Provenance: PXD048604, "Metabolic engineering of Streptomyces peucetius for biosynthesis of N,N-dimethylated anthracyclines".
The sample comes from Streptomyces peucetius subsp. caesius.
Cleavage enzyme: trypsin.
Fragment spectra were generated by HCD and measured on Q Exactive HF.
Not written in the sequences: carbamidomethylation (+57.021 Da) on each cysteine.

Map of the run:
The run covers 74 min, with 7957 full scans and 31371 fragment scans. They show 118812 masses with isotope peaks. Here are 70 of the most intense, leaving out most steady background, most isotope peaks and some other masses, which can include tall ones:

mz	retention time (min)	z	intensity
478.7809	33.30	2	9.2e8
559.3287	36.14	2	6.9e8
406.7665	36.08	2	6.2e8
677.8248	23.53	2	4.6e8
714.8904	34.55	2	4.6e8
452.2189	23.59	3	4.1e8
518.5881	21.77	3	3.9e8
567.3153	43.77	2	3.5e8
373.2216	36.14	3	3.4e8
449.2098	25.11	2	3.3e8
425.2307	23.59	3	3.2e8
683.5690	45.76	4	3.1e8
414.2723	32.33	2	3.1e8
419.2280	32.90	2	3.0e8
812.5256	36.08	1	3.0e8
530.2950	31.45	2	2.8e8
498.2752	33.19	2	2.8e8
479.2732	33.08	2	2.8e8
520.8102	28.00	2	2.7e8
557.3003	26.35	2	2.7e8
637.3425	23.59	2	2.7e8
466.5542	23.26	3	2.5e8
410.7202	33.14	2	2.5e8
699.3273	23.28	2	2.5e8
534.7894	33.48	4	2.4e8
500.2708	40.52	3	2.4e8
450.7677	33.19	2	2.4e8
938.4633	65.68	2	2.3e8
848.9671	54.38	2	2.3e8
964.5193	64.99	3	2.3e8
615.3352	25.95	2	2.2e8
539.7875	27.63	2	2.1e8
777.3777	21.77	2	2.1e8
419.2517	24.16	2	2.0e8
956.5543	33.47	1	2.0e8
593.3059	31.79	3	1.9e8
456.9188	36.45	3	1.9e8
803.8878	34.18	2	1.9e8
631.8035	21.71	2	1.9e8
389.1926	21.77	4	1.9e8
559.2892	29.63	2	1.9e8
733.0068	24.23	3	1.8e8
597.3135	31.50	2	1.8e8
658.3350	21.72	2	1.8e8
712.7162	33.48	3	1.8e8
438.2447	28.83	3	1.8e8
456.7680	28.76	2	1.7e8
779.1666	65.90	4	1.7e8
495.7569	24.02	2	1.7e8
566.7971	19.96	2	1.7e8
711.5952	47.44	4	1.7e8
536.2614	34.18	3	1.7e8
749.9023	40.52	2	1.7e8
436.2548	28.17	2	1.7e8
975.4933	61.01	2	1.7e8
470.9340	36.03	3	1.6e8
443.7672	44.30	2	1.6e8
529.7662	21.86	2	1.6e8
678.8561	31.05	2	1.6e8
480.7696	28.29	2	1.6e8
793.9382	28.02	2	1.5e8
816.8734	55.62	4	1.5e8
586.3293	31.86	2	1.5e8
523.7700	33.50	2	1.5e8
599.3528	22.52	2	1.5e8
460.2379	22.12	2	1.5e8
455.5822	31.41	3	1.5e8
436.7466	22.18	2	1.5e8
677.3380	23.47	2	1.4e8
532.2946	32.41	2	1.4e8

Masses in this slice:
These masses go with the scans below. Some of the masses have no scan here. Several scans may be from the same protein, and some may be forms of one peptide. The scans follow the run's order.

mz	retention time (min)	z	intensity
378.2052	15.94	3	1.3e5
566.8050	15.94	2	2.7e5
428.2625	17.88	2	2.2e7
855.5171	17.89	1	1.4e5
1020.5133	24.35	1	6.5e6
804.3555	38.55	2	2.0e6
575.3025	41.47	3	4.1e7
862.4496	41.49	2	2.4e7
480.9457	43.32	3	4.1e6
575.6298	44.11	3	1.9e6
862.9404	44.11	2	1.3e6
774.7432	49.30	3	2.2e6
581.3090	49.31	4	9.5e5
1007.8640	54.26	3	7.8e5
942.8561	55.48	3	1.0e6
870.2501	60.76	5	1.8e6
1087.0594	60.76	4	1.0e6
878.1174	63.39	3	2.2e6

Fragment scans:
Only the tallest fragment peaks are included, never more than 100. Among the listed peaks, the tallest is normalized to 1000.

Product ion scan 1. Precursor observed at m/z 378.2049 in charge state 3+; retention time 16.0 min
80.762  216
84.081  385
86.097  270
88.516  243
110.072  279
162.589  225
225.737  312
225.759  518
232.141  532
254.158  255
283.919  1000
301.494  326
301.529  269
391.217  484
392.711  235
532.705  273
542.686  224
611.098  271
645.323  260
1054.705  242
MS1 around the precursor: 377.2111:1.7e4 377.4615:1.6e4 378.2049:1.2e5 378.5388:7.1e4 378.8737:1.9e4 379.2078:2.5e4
Candidates:
#1 RPHPLQGDGR, probability 90%
Source protein: RNase adapter RapZ (rapZ, A0ABY6I3E9)
Assigned peaks:
- y2, 232.141
- b3, 391.217
- imm. H, 110.072
- imm. L/I, 86.097
- y6, 645.323
- b2, 254.158

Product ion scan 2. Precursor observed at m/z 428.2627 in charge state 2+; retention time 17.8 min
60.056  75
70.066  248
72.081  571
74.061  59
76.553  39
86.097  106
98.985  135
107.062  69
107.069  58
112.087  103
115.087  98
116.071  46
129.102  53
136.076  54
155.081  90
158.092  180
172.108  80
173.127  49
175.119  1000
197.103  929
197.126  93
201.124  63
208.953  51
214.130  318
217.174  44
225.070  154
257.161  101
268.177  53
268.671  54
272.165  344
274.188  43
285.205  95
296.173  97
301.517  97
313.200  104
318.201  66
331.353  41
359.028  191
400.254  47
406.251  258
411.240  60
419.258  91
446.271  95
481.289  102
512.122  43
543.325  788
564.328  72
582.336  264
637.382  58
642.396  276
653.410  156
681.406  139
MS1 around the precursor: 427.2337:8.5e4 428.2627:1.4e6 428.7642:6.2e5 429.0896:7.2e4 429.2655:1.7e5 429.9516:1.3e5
Candidates:
#1 GRVPATVR, probability 99%
Source protein: Lsr2 family protein (OGH68_20570, A0ABY6IBP0)
Assigned peaks:
- y1, 175.119
- b2-NH3, 197.103
- y5, 543.325
- imm. V, 72.081
- y5++, 272.165
- b2, 214.130
- y6, 642.396
- b6, 582.336
- imm. P, 70.066
- y1-NH3, 158.092
- a7, 653.410
- b7, 681.406
- b3, 313.200
- imm. R-NH3, 112.087
- b5, 481.289
- y2-NH3, 257.161
- b3-NH3, 296.173
- a3, 285.205
- y4, 446.271
- precursor-H2O++, 419.258
- b6-H2O, 564.328
- internal TV, 201.124
- imm. T, 74.061
- internal TV-CO, 173.127
- y2, 274.188

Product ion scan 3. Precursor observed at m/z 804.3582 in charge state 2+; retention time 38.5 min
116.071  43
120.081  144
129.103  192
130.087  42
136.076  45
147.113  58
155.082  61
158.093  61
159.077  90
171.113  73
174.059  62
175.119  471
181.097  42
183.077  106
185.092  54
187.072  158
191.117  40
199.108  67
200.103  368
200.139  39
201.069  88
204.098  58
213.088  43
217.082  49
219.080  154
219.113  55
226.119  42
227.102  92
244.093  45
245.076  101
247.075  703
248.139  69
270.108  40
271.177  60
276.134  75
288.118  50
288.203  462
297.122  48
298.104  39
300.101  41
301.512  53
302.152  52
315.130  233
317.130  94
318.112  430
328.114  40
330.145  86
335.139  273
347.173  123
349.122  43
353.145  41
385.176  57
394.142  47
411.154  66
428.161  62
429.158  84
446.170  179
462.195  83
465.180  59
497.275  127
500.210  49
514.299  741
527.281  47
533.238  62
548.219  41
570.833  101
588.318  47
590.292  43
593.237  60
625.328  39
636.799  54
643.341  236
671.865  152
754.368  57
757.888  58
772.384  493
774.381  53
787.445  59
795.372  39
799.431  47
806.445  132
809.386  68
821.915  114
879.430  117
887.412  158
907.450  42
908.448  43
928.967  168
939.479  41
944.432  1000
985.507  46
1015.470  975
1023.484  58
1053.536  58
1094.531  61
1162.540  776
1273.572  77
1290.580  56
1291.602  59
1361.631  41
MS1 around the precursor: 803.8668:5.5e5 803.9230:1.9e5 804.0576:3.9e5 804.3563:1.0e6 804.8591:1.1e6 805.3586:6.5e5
Candidates:
#1 MDAQFAGDEEPELR, probability 99%
Source protein: RNase adapter RapZ (rapZ, A0ABY6I3E9)
Assigned peaks:
- y8, 944.432
- y9, 1015.470
- y10, 1162.540
- y4, 514.299
- b2, 247.075
- y6, 772.384
- y1, 175.119
- y2, 288.203
- b3, 318.112
- internal AQ, 200.103
- y5, 643.341
- internal DAQ, 315.130
- b4, 446.170
- y7, 887.412
- internal DA, 187.072
- a2, 219.080
- imm. F, 120.081
- y4-NH3, 497.275
- internal AQF, 347.173
- internal DE, 245.076
- internal EP, 227.102
- internal DA-CO, 159.077
- y11-NH3, 1273.572
- internal QF, 276.134
- internal QF-CO, 248.139
- internal EP-CO, 199.108
- b4-H2O, 428.161
- y1-NH3, 158.093
- y2-NH3, 271.177
- b5, 593.237
- y6-H2O, 754.368
- internal FA, 219.113
- y11-H2O++, 636.799
- internal DE-CO, 217.082
- internal AGD, 244.093
- y12, 1361.631
- b3-H2O, 300.101
- internal FA-CO, 191.117
- y5-H2O, 625.328

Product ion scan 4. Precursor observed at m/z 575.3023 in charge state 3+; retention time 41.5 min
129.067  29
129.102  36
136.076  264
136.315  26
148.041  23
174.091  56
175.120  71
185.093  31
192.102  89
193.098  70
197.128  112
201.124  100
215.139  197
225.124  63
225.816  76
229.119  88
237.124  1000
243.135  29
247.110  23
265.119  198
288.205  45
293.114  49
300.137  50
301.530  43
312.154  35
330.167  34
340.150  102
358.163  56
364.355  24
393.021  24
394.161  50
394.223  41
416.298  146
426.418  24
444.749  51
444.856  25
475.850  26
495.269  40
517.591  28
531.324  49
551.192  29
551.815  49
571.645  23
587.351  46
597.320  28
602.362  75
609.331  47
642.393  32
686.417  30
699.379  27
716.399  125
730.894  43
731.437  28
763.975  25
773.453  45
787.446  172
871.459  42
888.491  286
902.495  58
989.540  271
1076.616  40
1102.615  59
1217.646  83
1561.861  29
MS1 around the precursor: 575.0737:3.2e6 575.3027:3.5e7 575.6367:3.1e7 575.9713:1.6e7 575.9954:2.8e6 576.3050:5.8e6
Candidates:
#1 TYEIDLTTANADKLR, probability 99%
Source protein: Lsr2 family protein (OGH68_20570, A0ABY6IBP0)
Assigned peaks:
- a2, 237.124
- y8, 888.491
- y9, 989.540
- imm. Y, 136.076
- b2, 265.119
- internal LT, 215.139
- y7, 787.446
- y3, 416.298
- y6, 716.399
- internal LT-H2O, 197.128
- internal EID-H2O, 340.150
- internal ID-CO, 201.124
- internal ID, 229.119
- y11, 1217.646
- y5, 602.362
- y1, 175.120
- internal EI-H2O, 225.124
- y10, 1102.615
- internal EID, 358.163
- y8++, 444.749
- b3, 394.161
- y4, 531.324
- internal YE, 293.114
- y10++, 551.815
- y11++, 609.331
- y2, 288.205
- y8-NH3, 871.459
- y7++, 394.223
- y9++, 495.269
- internal DLT-H2O, 312.154
- internal DLT, 330.167
- internal EI, 243.135
- y6-NH3, 699.379
- b2-H2O, 247.110

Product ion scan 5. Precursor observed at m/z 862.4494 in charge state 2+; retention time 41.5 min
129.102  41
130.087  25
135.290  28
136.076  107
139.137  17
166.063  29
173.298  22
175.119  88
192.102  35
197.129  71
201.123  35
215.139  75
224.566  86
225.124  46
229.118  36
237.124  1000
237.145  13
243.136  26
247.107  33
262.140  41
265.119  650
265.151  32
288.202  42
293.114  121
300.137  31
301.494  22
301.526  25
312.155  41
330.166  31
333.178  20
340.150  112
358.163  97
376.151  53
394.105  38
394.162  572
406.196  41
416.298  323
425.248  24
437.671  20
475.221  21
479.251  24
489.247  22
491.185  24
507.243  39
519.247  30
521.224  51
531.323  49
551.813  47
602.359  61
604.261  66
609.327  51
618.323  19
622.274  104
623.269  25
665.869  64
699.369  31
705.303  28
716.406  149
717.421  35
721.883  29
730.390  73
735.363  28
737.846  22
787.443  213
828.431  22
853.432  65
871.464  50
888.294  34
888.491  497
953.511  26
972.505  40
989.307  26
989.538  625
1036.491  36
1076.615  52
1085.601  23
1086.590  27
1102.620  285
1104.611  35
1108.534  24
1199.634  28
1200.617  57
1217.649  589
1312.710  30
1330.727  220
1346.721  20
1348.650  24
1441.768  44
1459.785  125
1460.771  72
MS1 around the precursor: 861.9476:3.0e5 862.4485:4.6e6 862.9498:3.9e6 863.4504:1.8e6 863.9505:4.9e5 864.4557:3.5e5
Same neutral mass as scan 4, at another charge and at about the same time. Shared peaks include scan 4's y6, y7, y8, y9, y10, y10++, y11 and y11++.
Candidates:
#1 TYEIDLTTANADKLR, probability 99%
Source protein: Lsr2 family protein (OGH68_20570, A0ABY6IBP0)
Assigned peaks:
- a2, 237.124
- b2, 265.119
- y9, 989.538
- y11, 1217.649
- b3, 394.162
- y8, 888.491
- y3, 416.298
- y10, 1102.620
- y12, 1330.727
- y7, 787.443
- y6, 716.406
- y13, 1459.785
- internal YE, 293.114
- internal EID-H2O, 340.150
- imm. Y, 136.076
- b5, 622.274
- internal EID, 358.163
- y1, 175.119
- internal LT, 215.139
- y13++, 730.390
- internal LT-H2O, 197.129
- b5-H2O, 604.261
- precursor-H2O++, 853.432
- y12++, 665.869
- y5, 602.359
- y11-NH3, 1200.617
- b3-H2O, 376.151
- internal YEID, 521.224
- y11++, 609.327
- y8-NH3, 871.464
- y4, 531.323
- y10++, 551.813
- internal EI-H2O, 225.124
- y13-H2O, 1441.768
- y2, 288.202
- internal YEI, 406.196
- internal DLT-H2O, 312.155
- y9-NH3, 972.505
- b4, 507.243
- internal ID, 229.118
- internal ID-CO, 201.123
- b2-H2O, 247.107
- internal DLT, 330.166
- y12-H2O, 1312.710
- y13-NH3++, 721.883
- y11-H2O, 1199.634
- b6, 735.363
- internal EI, 243.136
- a4, 479.251
- y10-NH3, 1085.601

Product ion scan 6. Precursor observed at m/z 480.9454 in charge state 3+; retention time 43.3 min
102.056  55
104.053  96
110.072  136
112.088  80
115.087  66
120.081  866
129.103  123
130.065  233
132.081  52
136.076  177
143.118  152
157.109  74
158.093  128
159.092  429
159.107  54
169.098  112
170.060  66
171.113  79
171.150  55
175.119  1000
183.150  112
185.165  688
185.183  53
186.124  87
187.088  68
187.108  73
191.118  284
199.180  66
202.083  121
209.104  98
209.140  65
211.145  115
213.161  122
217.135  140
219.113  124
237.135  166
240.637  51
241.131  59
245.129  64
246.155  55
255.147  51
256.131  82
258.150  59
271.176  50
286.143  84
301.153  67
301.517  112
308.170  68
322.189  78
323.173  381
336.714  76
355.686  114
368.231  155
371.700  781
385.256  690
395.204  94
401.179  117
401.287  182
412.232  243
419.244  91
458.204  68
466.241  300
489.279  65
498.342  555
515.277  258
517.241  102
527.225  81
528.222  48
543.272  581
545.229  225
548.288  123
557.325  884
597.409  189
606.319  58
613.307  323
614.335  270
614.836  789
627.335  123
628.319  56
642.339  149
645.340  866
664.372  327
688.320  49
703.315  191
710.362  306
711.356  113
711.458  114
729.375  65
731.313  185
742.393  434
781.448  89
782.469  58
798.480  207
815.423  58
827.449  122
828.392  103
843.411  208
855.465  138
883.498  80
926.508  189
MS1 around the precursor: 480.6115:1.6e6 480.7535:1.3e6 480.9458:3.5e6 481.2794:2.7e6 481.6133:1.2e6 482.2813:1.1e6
Candidates:
#1 IVDGIAAERDLLR, probability 95%
Source protein: RNase adapter RapZ (rapZ, A0ABY6I3E9)
Assigned peaks:
- y1, 175.119
- y10++, 557.325
- y11++, 614.836
- a2, 185.165
- y12++, 664.372
- y8-NH3, 926.508
- y3, 401.287
- y7-NH3, 855.465
- y1-NH3, 158.093
- b2, 213.161
- internal ERD, 401.179
- imm. R-NH3, 112.088
- y5++, 336.714
- y1-H2O, 157.109
- y11-NH3++, 606.319
- imm. E, 102.056
- y2-NH3, 271.176
Probable co-eluting peptide: RTPGMVSNVLPLR (3+), giving y3 385.256, b4 412.232, y4 498.342, b5 543.272, y5 597.409, b6 642.339, y6 711.458, b7 729.375, y7 798.480, b8 843.411

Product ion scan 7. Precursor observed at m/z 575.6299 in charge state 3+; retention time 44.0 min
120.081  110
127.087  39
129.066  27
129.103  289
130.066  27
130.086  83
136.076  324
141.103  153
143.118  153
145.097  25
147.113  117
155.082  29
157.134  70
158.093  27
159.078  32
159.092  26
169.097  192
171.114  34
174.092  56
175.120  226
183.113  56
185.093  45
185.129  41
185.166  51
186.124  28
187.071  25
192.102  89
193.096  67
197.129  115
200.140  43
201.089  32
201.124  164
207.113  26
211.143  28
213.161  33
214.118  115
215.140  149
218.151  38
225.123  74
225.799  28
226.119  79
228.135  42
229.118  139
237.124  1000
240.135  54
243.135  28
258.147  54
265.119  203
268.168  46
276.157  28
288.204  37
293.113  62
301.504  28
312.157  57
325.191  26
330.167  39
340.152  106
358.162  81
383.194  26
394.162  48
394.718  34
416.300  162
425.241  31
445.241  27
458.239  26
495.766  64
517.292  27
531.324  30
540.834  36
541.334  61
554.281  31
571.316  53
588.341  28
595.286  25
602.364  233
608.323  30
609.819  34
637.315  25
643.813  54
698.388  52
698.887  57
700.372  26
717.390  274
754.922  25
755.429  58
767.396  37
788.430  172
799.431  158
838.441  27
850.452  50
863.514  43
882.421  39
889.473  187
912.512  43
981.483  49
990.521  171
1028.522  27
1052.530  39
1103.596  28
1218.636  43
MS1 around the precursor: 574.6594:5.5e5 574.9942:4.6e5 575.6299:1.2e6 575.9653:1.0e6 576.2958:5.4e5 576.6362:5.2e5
Compared with scan 4, this peptide measures about 0.98 Da heavier. Shared peaks include scan 4's b2, b3, y1, y2, y3, y4 and y5. Moved by the same mass, divided by the ion's charge: that scan's y6 to 717.390, y7 to 788.430, y7++ to 394.718, y8 to 889.473, y8++ to 445.241.
Candidates:
#1 TYEIDLTTAN[+0.9840]ADKLR, probability 99%
Source protein: Lsr2 family protein (OGH68_20570, A0ABY6IBP0)
Assigned peaks:
- a2, 237.124
- imm. Y, 136.076
- y6, 717.390
- y5, 602.364
- y1, 175.120
- b2, 265.119
- y8, 889.473
- y7, 788.430
- y9, 990.521
- internal ID-CO, 201.124
- y3, 416.300
- internal LT, 215.140
- internal ID, 229.118
- internal LT-H2O, 197.129
- internal EID-H2O, 340.152
- internal EID, 358.162
- internal EI-H2O, 225.123
- y9++, 495.766
- internal YE, 293.113
- internal DLT-H2O, 312.157
- b3, 394.162
- y11, 1218.636
- y3-NH3++, 200.140
- internal DLT, 330.167
- y2, 288.204
- y11++, 609.819
- y7++, 394.718
- internal AN[+0.9840]-CO, 159.078
- y4, 531.324
- internal EI, 243.135
- y1-NH3, 158.093
- y8++, 445.241
- internal AN[+0.9840], 187.071

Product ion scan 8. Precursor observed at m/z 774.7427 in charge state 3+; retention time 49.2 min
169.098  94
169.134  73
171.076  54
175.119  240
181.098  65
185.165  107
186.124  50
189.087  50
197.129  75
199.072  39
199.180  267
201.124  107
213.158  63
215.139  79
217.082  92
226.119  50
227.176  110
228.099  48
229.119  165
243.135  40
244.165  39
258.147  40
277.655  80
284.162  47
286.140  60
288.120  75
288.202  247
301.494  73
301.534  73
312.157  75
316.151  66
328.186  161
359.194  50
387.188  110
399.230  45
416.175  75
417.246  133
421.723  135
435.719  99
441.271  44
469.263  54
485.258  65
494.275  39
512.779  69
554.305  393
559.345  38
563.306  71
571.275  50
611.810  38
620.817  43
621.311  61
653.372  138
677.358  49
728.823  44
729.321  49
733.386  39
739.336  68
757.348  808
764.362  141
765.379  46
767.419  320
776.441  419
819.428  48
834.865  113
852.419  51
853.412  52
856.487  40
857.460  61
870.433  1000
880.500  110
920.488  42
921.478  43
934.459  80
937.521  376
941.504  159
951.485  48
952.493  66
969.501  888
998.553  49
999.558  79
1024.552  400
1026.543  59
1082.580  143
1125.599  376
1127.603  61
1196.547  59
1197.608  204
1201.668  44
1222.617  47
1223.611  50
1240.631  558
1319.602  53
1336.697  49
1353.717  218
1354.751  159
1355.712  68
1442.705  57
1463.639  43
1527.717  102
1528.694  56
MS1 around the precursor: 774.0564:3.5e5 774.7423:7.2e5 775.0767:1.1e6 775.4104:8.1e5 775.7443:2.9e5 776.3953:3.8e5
Candidates:
#1 ELRGDADLVIDTSGLNVHELR, probability 99%
Source protein: RNase adapter RapZ (rapZ, A0ABY6I3E9)
Assigned peaks:
- b8, 870.433
- b9, 969.501
- b7, 757.348
- y11, 1240.631
- y9, 1024.552
- y4, 554.305
- y10, 1125.599
- y8, 937.521
- y6, 767.419
- y2, 288.202
- y1, 175.119
- y12, 1353.717
- b11, 1197.608
- internal DL, 229.119
- internal DLV, 328.186
- a9, 941.504
- b10, 1082.580
- y5, 653.372
- y3, 417.246
- y7, 880.500
- internal DL-CO, 201.124
- internal LV-CO, 185.165
- b8++, 435.719
- internal DT, 217.082
- y4++, 277.655
- a2, 215.139
- y10++, 563.306
- y9++, 512.779
- b7-H2O, 739.336
- b9++, 485.258
- internal LV, 213.158
- b5++, 286.140
- b14, 1442.705
- internal TS-H2O, 171.076
- y8++, 469.263
- b8-NH3, 853.412
- b8-H2O, 852.419
- internal TS, 189.087
- internal TSGL, 359.194
- b5, 571.275
- y11-NH3, 1223.611
- y12-NH3, 1336.697
- y12++, 677.358
- b9-H2O, 951.485
- y11-H2O, 1222.617
- b3, 399.230
- internal DLVI, 441.271
- y11++, 620.817
- y8-NH3, 920.488
- b2, 243.135
- internal SGL, 258.147
- internal DT-H2O, 199.072
- y11-H2O++, 611.810

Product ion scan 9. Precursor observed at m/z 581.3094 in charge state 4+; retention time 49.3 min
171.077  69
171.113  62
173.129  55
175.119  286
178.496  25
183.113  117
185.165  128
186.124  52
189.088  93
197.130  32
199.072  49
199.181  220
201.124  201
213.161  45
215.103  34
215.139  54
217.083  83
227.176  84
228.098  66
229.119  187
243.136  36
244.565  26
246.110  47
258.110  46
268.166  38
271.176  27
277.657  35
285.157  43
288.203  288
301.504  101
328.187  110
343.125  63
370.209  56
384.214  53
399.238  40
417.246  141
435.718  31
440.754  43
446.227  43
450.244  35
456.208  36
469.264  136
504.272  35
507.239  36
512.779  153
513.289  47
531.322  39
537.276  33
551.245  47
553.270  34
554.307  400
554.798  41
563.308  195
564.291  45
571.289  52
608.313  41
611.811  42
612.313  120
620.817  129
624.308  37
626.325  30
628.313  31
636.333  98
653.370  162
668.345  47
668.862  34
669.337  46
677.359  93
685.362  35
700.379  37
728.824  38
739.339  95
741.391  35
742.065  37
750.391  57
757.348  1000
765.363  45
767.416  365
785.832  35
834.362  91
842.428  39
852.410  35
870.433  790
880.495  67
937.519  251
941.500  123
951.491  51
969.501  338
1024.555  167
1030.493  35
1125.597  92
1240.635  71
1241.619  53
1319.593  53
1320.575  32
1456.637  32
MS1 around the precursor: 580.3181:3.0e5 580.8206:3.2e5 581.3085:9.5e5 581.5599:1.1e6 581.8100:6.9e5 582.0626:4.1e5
The same neutral mass as scan 8, at another charge and at about the same time. Shared peaks include scan 8's y8++, y9, y9++, y10, y10++, y11, y11++ and y12++.
Candidates:
#1 ELRGDADLVIDTSGLNVHELR, probability 99%
Source protein: RNase adapter RapZ (rapZ, A0ABY6I3E9)
Assigned peaks:
- b7, 757.348
- b8, 870.433
- y4, 554.307
- y6, 767.416
- b9, 969.501
- y2, 288.203
- y1, 175.119
- y8, 937.519
- internal DL-CO, 201.124
- y10++, 563.308
- internal DL, 229.119
- y9, 1024.555
- y5, 653.370
- y9++, 512.779
- y3, 417.246
- y8++, 469.264
- y11++, 620.817
- internal LV-CO, 185.165
- a9, 941.500
- y11-NH3++, 612.313
- internal DLV, 328.187
- b7-H2O, 739.339
- y12++, 677.359
- internal TS, 189.088
- y10, 1125.597
- internal DT, 217.083
- y11, 1240.635
- internal TS-H2O, 171.077
- y7, 880.495
- internal TSG-H2O, 228.098
- internal GL, 171.113
- y6-NH3, 750.391
- a2, 215.139
- y6++, 384.214
- b5, 571.289
- b9-H2O, 951.491
- internal DT-H2O, 199.072
- internal TSG, 246.110
- y12-H2O++, 668.345
- internal LV, 213.161
- internal GLN, 285.157
- y7++, 440.754
- y11-H2O++, 611.811
- y10-NH3++, 554.798
- b3, 399.238
- b6-H2O, 624.308
- b2, 243.136
- b8-H2O, 852.410
- y9-NH3++, 504.272
- y4++, 277.657
- b5-H2O, 553.270
- y4-NH3, 537.276
- b8++, 435.718
- y2-NH3, 271.176

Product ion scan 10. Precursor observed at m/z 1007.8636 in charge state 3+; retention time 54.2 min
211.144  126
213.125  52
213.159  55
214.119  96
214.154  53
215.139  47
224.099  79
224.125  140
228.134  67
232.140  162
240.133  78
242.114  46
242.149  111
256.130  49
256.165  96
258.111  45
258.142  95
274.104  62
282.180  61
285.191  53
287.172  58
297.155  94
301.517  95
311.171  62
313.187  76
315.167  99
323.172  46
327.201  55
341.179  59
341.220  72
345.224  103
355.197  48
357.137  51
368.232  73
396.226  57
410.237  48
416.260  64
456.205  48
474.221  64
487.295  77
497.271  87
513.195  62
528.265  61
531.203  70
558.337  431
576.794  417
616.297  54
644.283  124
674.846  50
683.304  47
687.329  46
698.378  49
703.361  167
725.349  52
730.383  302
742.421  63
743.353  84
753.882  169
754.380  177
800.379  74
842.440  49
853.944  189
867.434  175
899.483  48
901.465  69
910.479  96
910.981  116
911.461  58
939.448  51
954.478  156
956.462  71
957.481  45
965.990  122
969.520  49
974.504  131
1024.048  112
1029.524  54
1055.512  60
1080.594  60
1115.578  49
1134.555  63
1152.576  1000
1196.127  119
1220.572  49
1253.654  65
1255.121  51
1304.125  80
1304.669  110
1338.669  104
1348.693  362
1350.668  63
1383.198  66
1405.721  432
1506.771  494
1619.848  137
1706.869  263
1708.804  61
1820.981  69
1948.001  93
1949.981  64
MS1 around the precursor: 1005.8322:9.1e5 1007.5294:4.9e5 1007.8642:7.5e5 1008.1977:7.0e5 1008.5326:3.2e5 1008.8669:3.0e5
Candidates:
#1 GVVGTTDGSSLVQLSITGPVPTSHGDAAALGR isolated at M+1, probability 99%
Assigned peaks:
- y12, 1152.576
- y16, 1506.771
- y15, 1405.721
- y6, 558.337
- y12++, 576.794
- y14, 1348.693
- y8, 730.383
- y18, 1706.869
- y18++, 853.944
- y16++ iso1, 754.380
- y9, 867.434
- y16++, 753.882
- y15++, 703.361
- y2, 232.140
- y10, 954.478
- y17, 1619.848
- y20++, 974.504
- y20-NH3++, 965.990
- y25++, 1196.127
- y19++ iso1, 910.981
- y21++, 1024.048
- internal QL, 242.149
- b29++, 1338.669
- y3, 345.224
- b3, 256.165
- internal AAA, 214.119
- y19++, 910.479
- internal VGT, 258.142
- y20, 1948.001
- b6-H2O, 497.271
- internal VGT-H2O, 240.133
- y5, 487.295
- b4, 313.187
- internal LVQ, 341.220
- b11-H2O, 956.462
- y19-H2O++, 901.465
- internal VQ, 228.134
- y29++, 1383.198
- y26++, 1253.654
- y4, 416.260
- y12-H2O, 1134.555
- internal TDG, 274.104
- y11++, 528.265
- y11, 1055.512
- y22++, 1080.594
- b5-H2O, 396.226
- internal AAAL, 327.201
- internal LV, 213.159
- internal QL-CO, 214.154
- a4, 285.191
- y14++, 674.846
- y23-NH3++, 1115.578
- internal TGP, 256.130
- internal TGPV, 355.197
- internal IT, 215.139
- b8, 687.329

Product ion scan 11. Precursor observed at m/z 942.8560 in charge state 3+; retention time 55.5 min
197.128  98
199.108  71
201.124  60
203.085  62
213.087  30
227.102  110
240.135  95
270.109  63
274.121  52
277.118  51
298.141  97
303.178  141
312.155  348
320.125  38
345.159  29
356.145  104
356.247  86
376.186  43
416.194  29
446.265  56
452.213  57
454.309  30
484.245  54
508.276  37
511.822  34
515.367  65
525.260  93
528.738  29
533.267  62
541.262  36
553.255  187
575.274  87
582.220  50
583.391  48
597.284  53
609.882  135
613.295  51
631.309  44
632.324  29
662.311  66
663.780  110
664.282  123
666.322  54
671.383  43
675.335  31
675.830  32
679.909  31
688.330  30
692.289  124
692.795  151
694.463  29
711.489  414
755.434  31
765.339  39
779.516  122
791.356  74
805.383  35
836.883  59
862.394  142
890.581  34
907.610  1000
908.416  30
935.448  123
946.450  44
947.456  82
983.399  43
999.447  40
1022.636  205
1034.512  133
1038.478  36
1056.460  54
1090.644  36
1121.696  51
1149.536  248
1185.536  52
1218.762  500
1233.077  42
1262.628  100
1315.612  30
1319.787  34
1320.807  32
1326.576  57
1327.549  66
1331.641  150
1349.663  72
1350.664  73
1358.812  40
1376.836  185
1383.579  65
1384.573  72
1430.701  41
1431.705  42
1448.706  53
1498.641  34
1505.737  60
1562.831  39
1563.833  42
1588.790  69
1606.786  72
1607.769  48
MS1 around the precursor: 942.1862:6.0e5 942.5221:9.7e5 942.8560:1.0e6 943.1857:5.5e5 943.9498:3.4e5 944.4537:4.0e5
Candidates:
#1 AMAAAHPDGIVDLSVGTPVDPVPVVIRK isolated at M+2, probability 99%
Assigned peaks:
- y8, 907.610
- y11, 1218.762
- y6, 711.489
- internal PVD, 312.155
- b12, 1149.536
- y9, 1022.636
- b6, 553.255
- y13, 1376.836
- b14-H2O, 1331.641
- y11++, 609.882
- b11, 1034.512
- b10, 935.448
- b13, 1262.628
- internal PV, 197.128
- a6, 525.260
- b12++, 575.274
- y6++, 356.247
- b14 iso1, 1350.664
- b17, 1606.786
- b14, 1349.663
- internal TP, 199.108
- b17-H2O, 1588.790
- y4, 515.367
- internal PDG, 270.109
- b2, 203.085
- internal LS, 201.124
- b16, 1505.737
- b14-H2O++, 666.322
- b15, 1448.706
- internal PDGIVD, 597.284
- b3, 274.121
- y10, 1121.696
- b15-H2O iso1, 1431.705
- b15-H2O, 1430.701
- y13-H2O, 1358.812
- b8, 765.339
- internal PVDPV, 508.276
- y9++, 511.822
- y12, 1319.787
- y8-NH3, 890.581
- y13-H2O++, 679.909
- b14++, 675.335
- internal PD, 213.087
- y8++, 454.309
- b4, 345.159
- b5, 416.194
- y6-NH3, 694.463

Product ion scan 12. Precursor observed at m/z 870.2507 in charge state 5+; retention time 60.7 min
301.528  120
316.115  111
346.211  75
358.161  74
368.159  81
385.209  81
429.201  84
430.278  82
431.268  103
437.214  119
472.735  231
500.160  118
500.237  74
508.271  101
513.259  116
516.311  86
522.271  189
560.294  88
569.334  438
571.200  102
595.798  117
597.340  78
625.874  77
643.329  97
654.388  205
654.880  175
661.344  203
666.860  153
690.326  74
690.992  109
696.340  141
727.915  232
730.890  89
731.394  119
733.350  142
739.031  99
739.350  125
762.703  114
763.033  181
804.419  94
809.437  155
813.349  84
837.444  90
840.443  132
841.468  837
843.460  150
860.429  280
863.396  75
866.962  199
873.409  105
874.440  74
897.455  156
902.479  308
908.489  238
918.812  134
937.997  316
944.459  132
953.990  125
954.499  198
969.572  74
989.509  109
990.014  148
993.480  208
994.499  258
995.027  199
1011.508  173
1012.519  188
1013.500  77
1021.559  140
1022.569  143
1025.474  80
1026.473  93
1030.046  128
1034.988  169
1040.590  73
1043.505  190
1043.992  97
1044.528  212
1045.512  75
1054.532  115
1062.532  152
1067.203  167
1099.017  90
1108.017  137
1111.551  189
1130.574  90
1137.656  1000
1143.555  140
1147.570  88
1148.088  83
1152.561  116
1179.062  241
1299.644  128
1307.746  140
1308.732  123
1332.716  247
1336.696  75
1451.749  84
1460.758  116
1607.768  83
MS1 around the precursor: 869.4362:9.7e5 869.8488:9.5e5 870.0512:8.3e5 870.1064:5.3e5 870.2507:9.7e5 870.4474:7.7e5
Candidates:
#1 LATHHTPDAVFTNSDHLQTQAALAADYFGLPAKPWQAALR isolated at M+3, probability 99%
Assigned peaks:
- y10, 1137.656
- y7, 841.468
- y10++, 569.334
- y17++, 937.997
- y16++, 902.479
- b22++, 1179.062
- y13++, 727.915
- b9++, 472.735
- b18++, 993.480
- y12++, 654.388
- b6, 661.344
- y15++, 866.962
- b10++, 522.271
- b21+++ iso1, 763.033
- b19-H2O++, 1034.988
- y14++, 809.437
- b19+++, 696.340
- y19-NH3++, 1021.559
- y12, 1307.746
- b21++, 1143.555
- b20++, 1108.017
- b9, 944.459
- y19++, 1030.046
- b8++, 437.214
- b11++, 595.798
- b10-H2O++, 513.259
- b21+++, 762.703
- b8, 873.409
- b20+++, 739.031
- b19++, 1043.992
- b6-H2O, 643.329
- b20-H2O++, 1099.017
- b5, 560.294
- b15, 1607.768
- y4, 430.278
- internal YFG, 368.159
- y11++, 625.874
- y8, 969.572
- y9, 1040.590

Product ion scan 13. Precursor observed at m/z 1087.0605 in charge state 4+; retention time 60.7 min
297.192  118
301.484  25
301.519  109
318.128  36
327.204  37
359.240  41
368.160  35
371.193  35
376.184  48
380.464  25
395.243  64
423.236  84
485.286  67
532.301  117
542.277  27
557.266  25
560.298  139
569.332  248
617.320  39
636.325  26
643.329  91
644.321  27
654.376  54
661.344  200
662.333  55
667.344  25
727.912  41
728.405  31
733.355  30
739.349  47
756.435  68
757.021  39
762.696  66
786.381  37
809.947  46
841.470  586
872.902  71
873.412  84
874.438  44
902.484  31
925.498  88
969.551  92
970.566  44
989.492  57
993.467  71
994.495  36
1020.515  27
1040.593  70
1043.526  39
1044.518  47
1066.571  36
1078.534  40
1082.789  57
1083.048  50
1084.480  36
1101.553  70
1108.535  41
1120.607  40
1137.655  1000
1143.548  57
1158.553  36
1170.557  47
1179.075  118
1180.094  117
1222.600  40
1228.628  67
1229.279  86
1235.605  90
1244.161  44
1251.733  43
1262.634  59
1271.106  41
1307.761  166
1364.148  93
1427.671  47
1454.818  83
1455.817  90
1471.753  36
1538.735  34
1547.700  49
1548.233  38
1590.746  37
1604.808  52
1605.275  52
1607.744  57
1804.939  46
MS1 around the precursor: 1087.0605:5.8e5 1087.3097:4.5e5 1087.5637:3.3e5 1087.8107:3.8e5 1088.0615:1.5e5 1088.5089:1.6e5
Candidates:
#1 LATHHTPDAVFTNSDHLQTQAALAADYFGLPAKPWQAALR isolated at M+1, probability 99%
Assigned peaks:
- y10, 1137.655
- y7, 841.470
- y10++, 569.332
- b6, 661.344
- y12, 1307.761
- b5, 560.298
- b22++, 1179.075
- internal PAK, 297.192
- a5, 532.301
- b26++, 1364.148
- y8, 969.551
- b6-H2O, 643.329
- y13 iso1, 1455.817
- b23++, 1235.605
- b4, 423.236
- b8, 873.412
- y13, 1454.818
- b16++, 872.902
- b18++, 993.467
- y9, 1040.593
- y34+++, 1228.628
- y8++, 485.286
- b21+++, 762.696
- a4, 395.243
- b24-NH3++, 1262.634
- b21++, 1143.548
- b15, 1607.744
- y12++, 654.376
- b22-NH3++, 1170.557
- y23++, 1244.161
- y3, 359.240
- y13++, 727.912
- b24++, 1271.106
- y10-NH3, 1120.607
- b10, 1043.526
- b15-NH3, 1590.746
- b22+++, 786.381
- internal AALA, 327.204
- internal YFG, 368.160
- internal LAAD, 371.193
- b29-H2O++, 1538.735
- y16++, 902.484
- b5-H2O, 542.277

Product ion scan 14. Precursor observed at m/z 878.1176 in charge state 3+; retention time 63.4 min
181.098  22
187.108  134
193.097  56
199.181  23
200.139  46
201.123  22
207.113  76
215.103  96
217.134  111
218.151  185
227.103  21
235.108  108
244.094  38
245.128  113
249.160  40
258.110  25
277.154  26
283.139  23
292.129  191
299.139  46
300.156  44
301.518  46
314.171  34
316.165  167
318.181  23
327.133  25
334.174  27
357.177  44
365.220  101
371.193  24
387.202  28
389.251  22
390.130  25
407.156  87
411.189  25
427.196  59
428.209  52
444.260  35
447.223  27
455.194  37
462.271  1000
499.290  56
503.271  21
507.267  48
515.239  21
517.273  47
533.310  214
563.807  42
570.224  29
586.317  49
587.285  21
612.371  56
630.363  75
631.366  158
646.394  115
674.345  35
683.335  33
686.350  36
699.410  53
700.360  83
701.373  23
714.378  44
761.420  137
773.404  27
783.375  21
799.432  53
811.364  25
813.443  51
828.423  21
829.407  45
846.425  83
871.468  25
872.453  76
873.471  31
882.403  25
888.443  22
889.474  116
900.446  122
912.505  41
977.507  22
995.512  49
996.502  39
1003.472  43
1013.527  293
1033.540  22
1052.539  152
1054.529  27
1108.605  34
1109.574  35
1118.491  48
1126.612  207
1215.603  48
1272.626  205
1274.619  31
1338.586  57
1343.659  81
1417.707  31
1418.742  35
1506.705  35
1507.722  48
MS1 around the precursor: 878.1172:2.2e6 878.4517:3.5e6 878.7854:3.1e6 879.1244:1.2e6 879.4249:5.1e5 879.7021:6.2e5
Candidates: unidentified

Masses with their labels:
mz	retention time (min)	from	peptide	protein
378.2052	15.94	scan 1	RPHPLQGDGR	rapZ
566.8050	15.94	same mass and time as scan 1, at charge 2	RPHPLQGDGR	rapZ
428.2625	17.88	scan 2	GRVPATVR	Lsr2 family protein (A0ABY6IBP0)
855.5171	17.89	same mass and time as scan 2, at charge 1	GRVPATVR	Lsr2 family protein (A0ABY6IBP0)
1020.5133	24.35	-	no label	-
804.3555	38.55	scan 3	MDAQFAGDEEPELR	rapZ
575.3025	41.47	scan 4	TYEIDLTTANADKLR	Lsr2 family protein (A0ABY6IBP0)
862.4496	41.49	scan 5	TYEIDLTTANADKLR	Lsr2 family protein (A0ABY6IBP0)
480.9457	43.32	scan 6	IVDGIAAERDLLR	rapZ
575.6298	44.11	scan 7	TYEIDLTTAN[+0.9840]ADKLR	Lsr2 family protein (A0ABY6IBP0)
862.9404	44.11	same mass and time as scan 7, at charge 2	TYEIDLTTAN[+0.9840]ADKLR	Lsr2 family protein (A0ABY6IBP0)
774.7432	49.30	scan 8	ELRGDADLVIDTSGLNVHELR	rapZ
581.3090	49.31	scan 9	ELRGDADLVIDTSGLNVHELR	rapZ
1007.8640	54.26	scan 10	GVVGTTDGSSLVQLSITGPVPTSHGDAAALGR isolated at M+1	-
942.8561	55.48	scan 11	AMAAAHPDGIVDLSVGTPVDPVPVVIRK isolated at M+2	-
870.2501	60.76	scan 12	LATHHTPDAVFTNSDHLQTQAALAADYFGLPAKPWQAALR isolated at M+3	-
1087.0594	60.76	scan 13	LATHHTPDAVFTNSDHLQTQAALAADYFGLPAKPWQAALR isolated at M+1	-
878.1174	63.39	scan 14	no label	-

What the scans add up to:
- Scans 1, 3, 6, 8 and 9: 4 peptides of RNase adapter RapZ (rapZ, A0ABY6I3E9). These scans cover residues 134-177 and 180-193 of its 314 residues.
- Scans 2, 4, 5 and 7: 2 peptides of Lsr2 family protein (OGH68_20570, A0ABY6IBP0). These scans cover residues 30-44 and 96-103 of its 111 residues.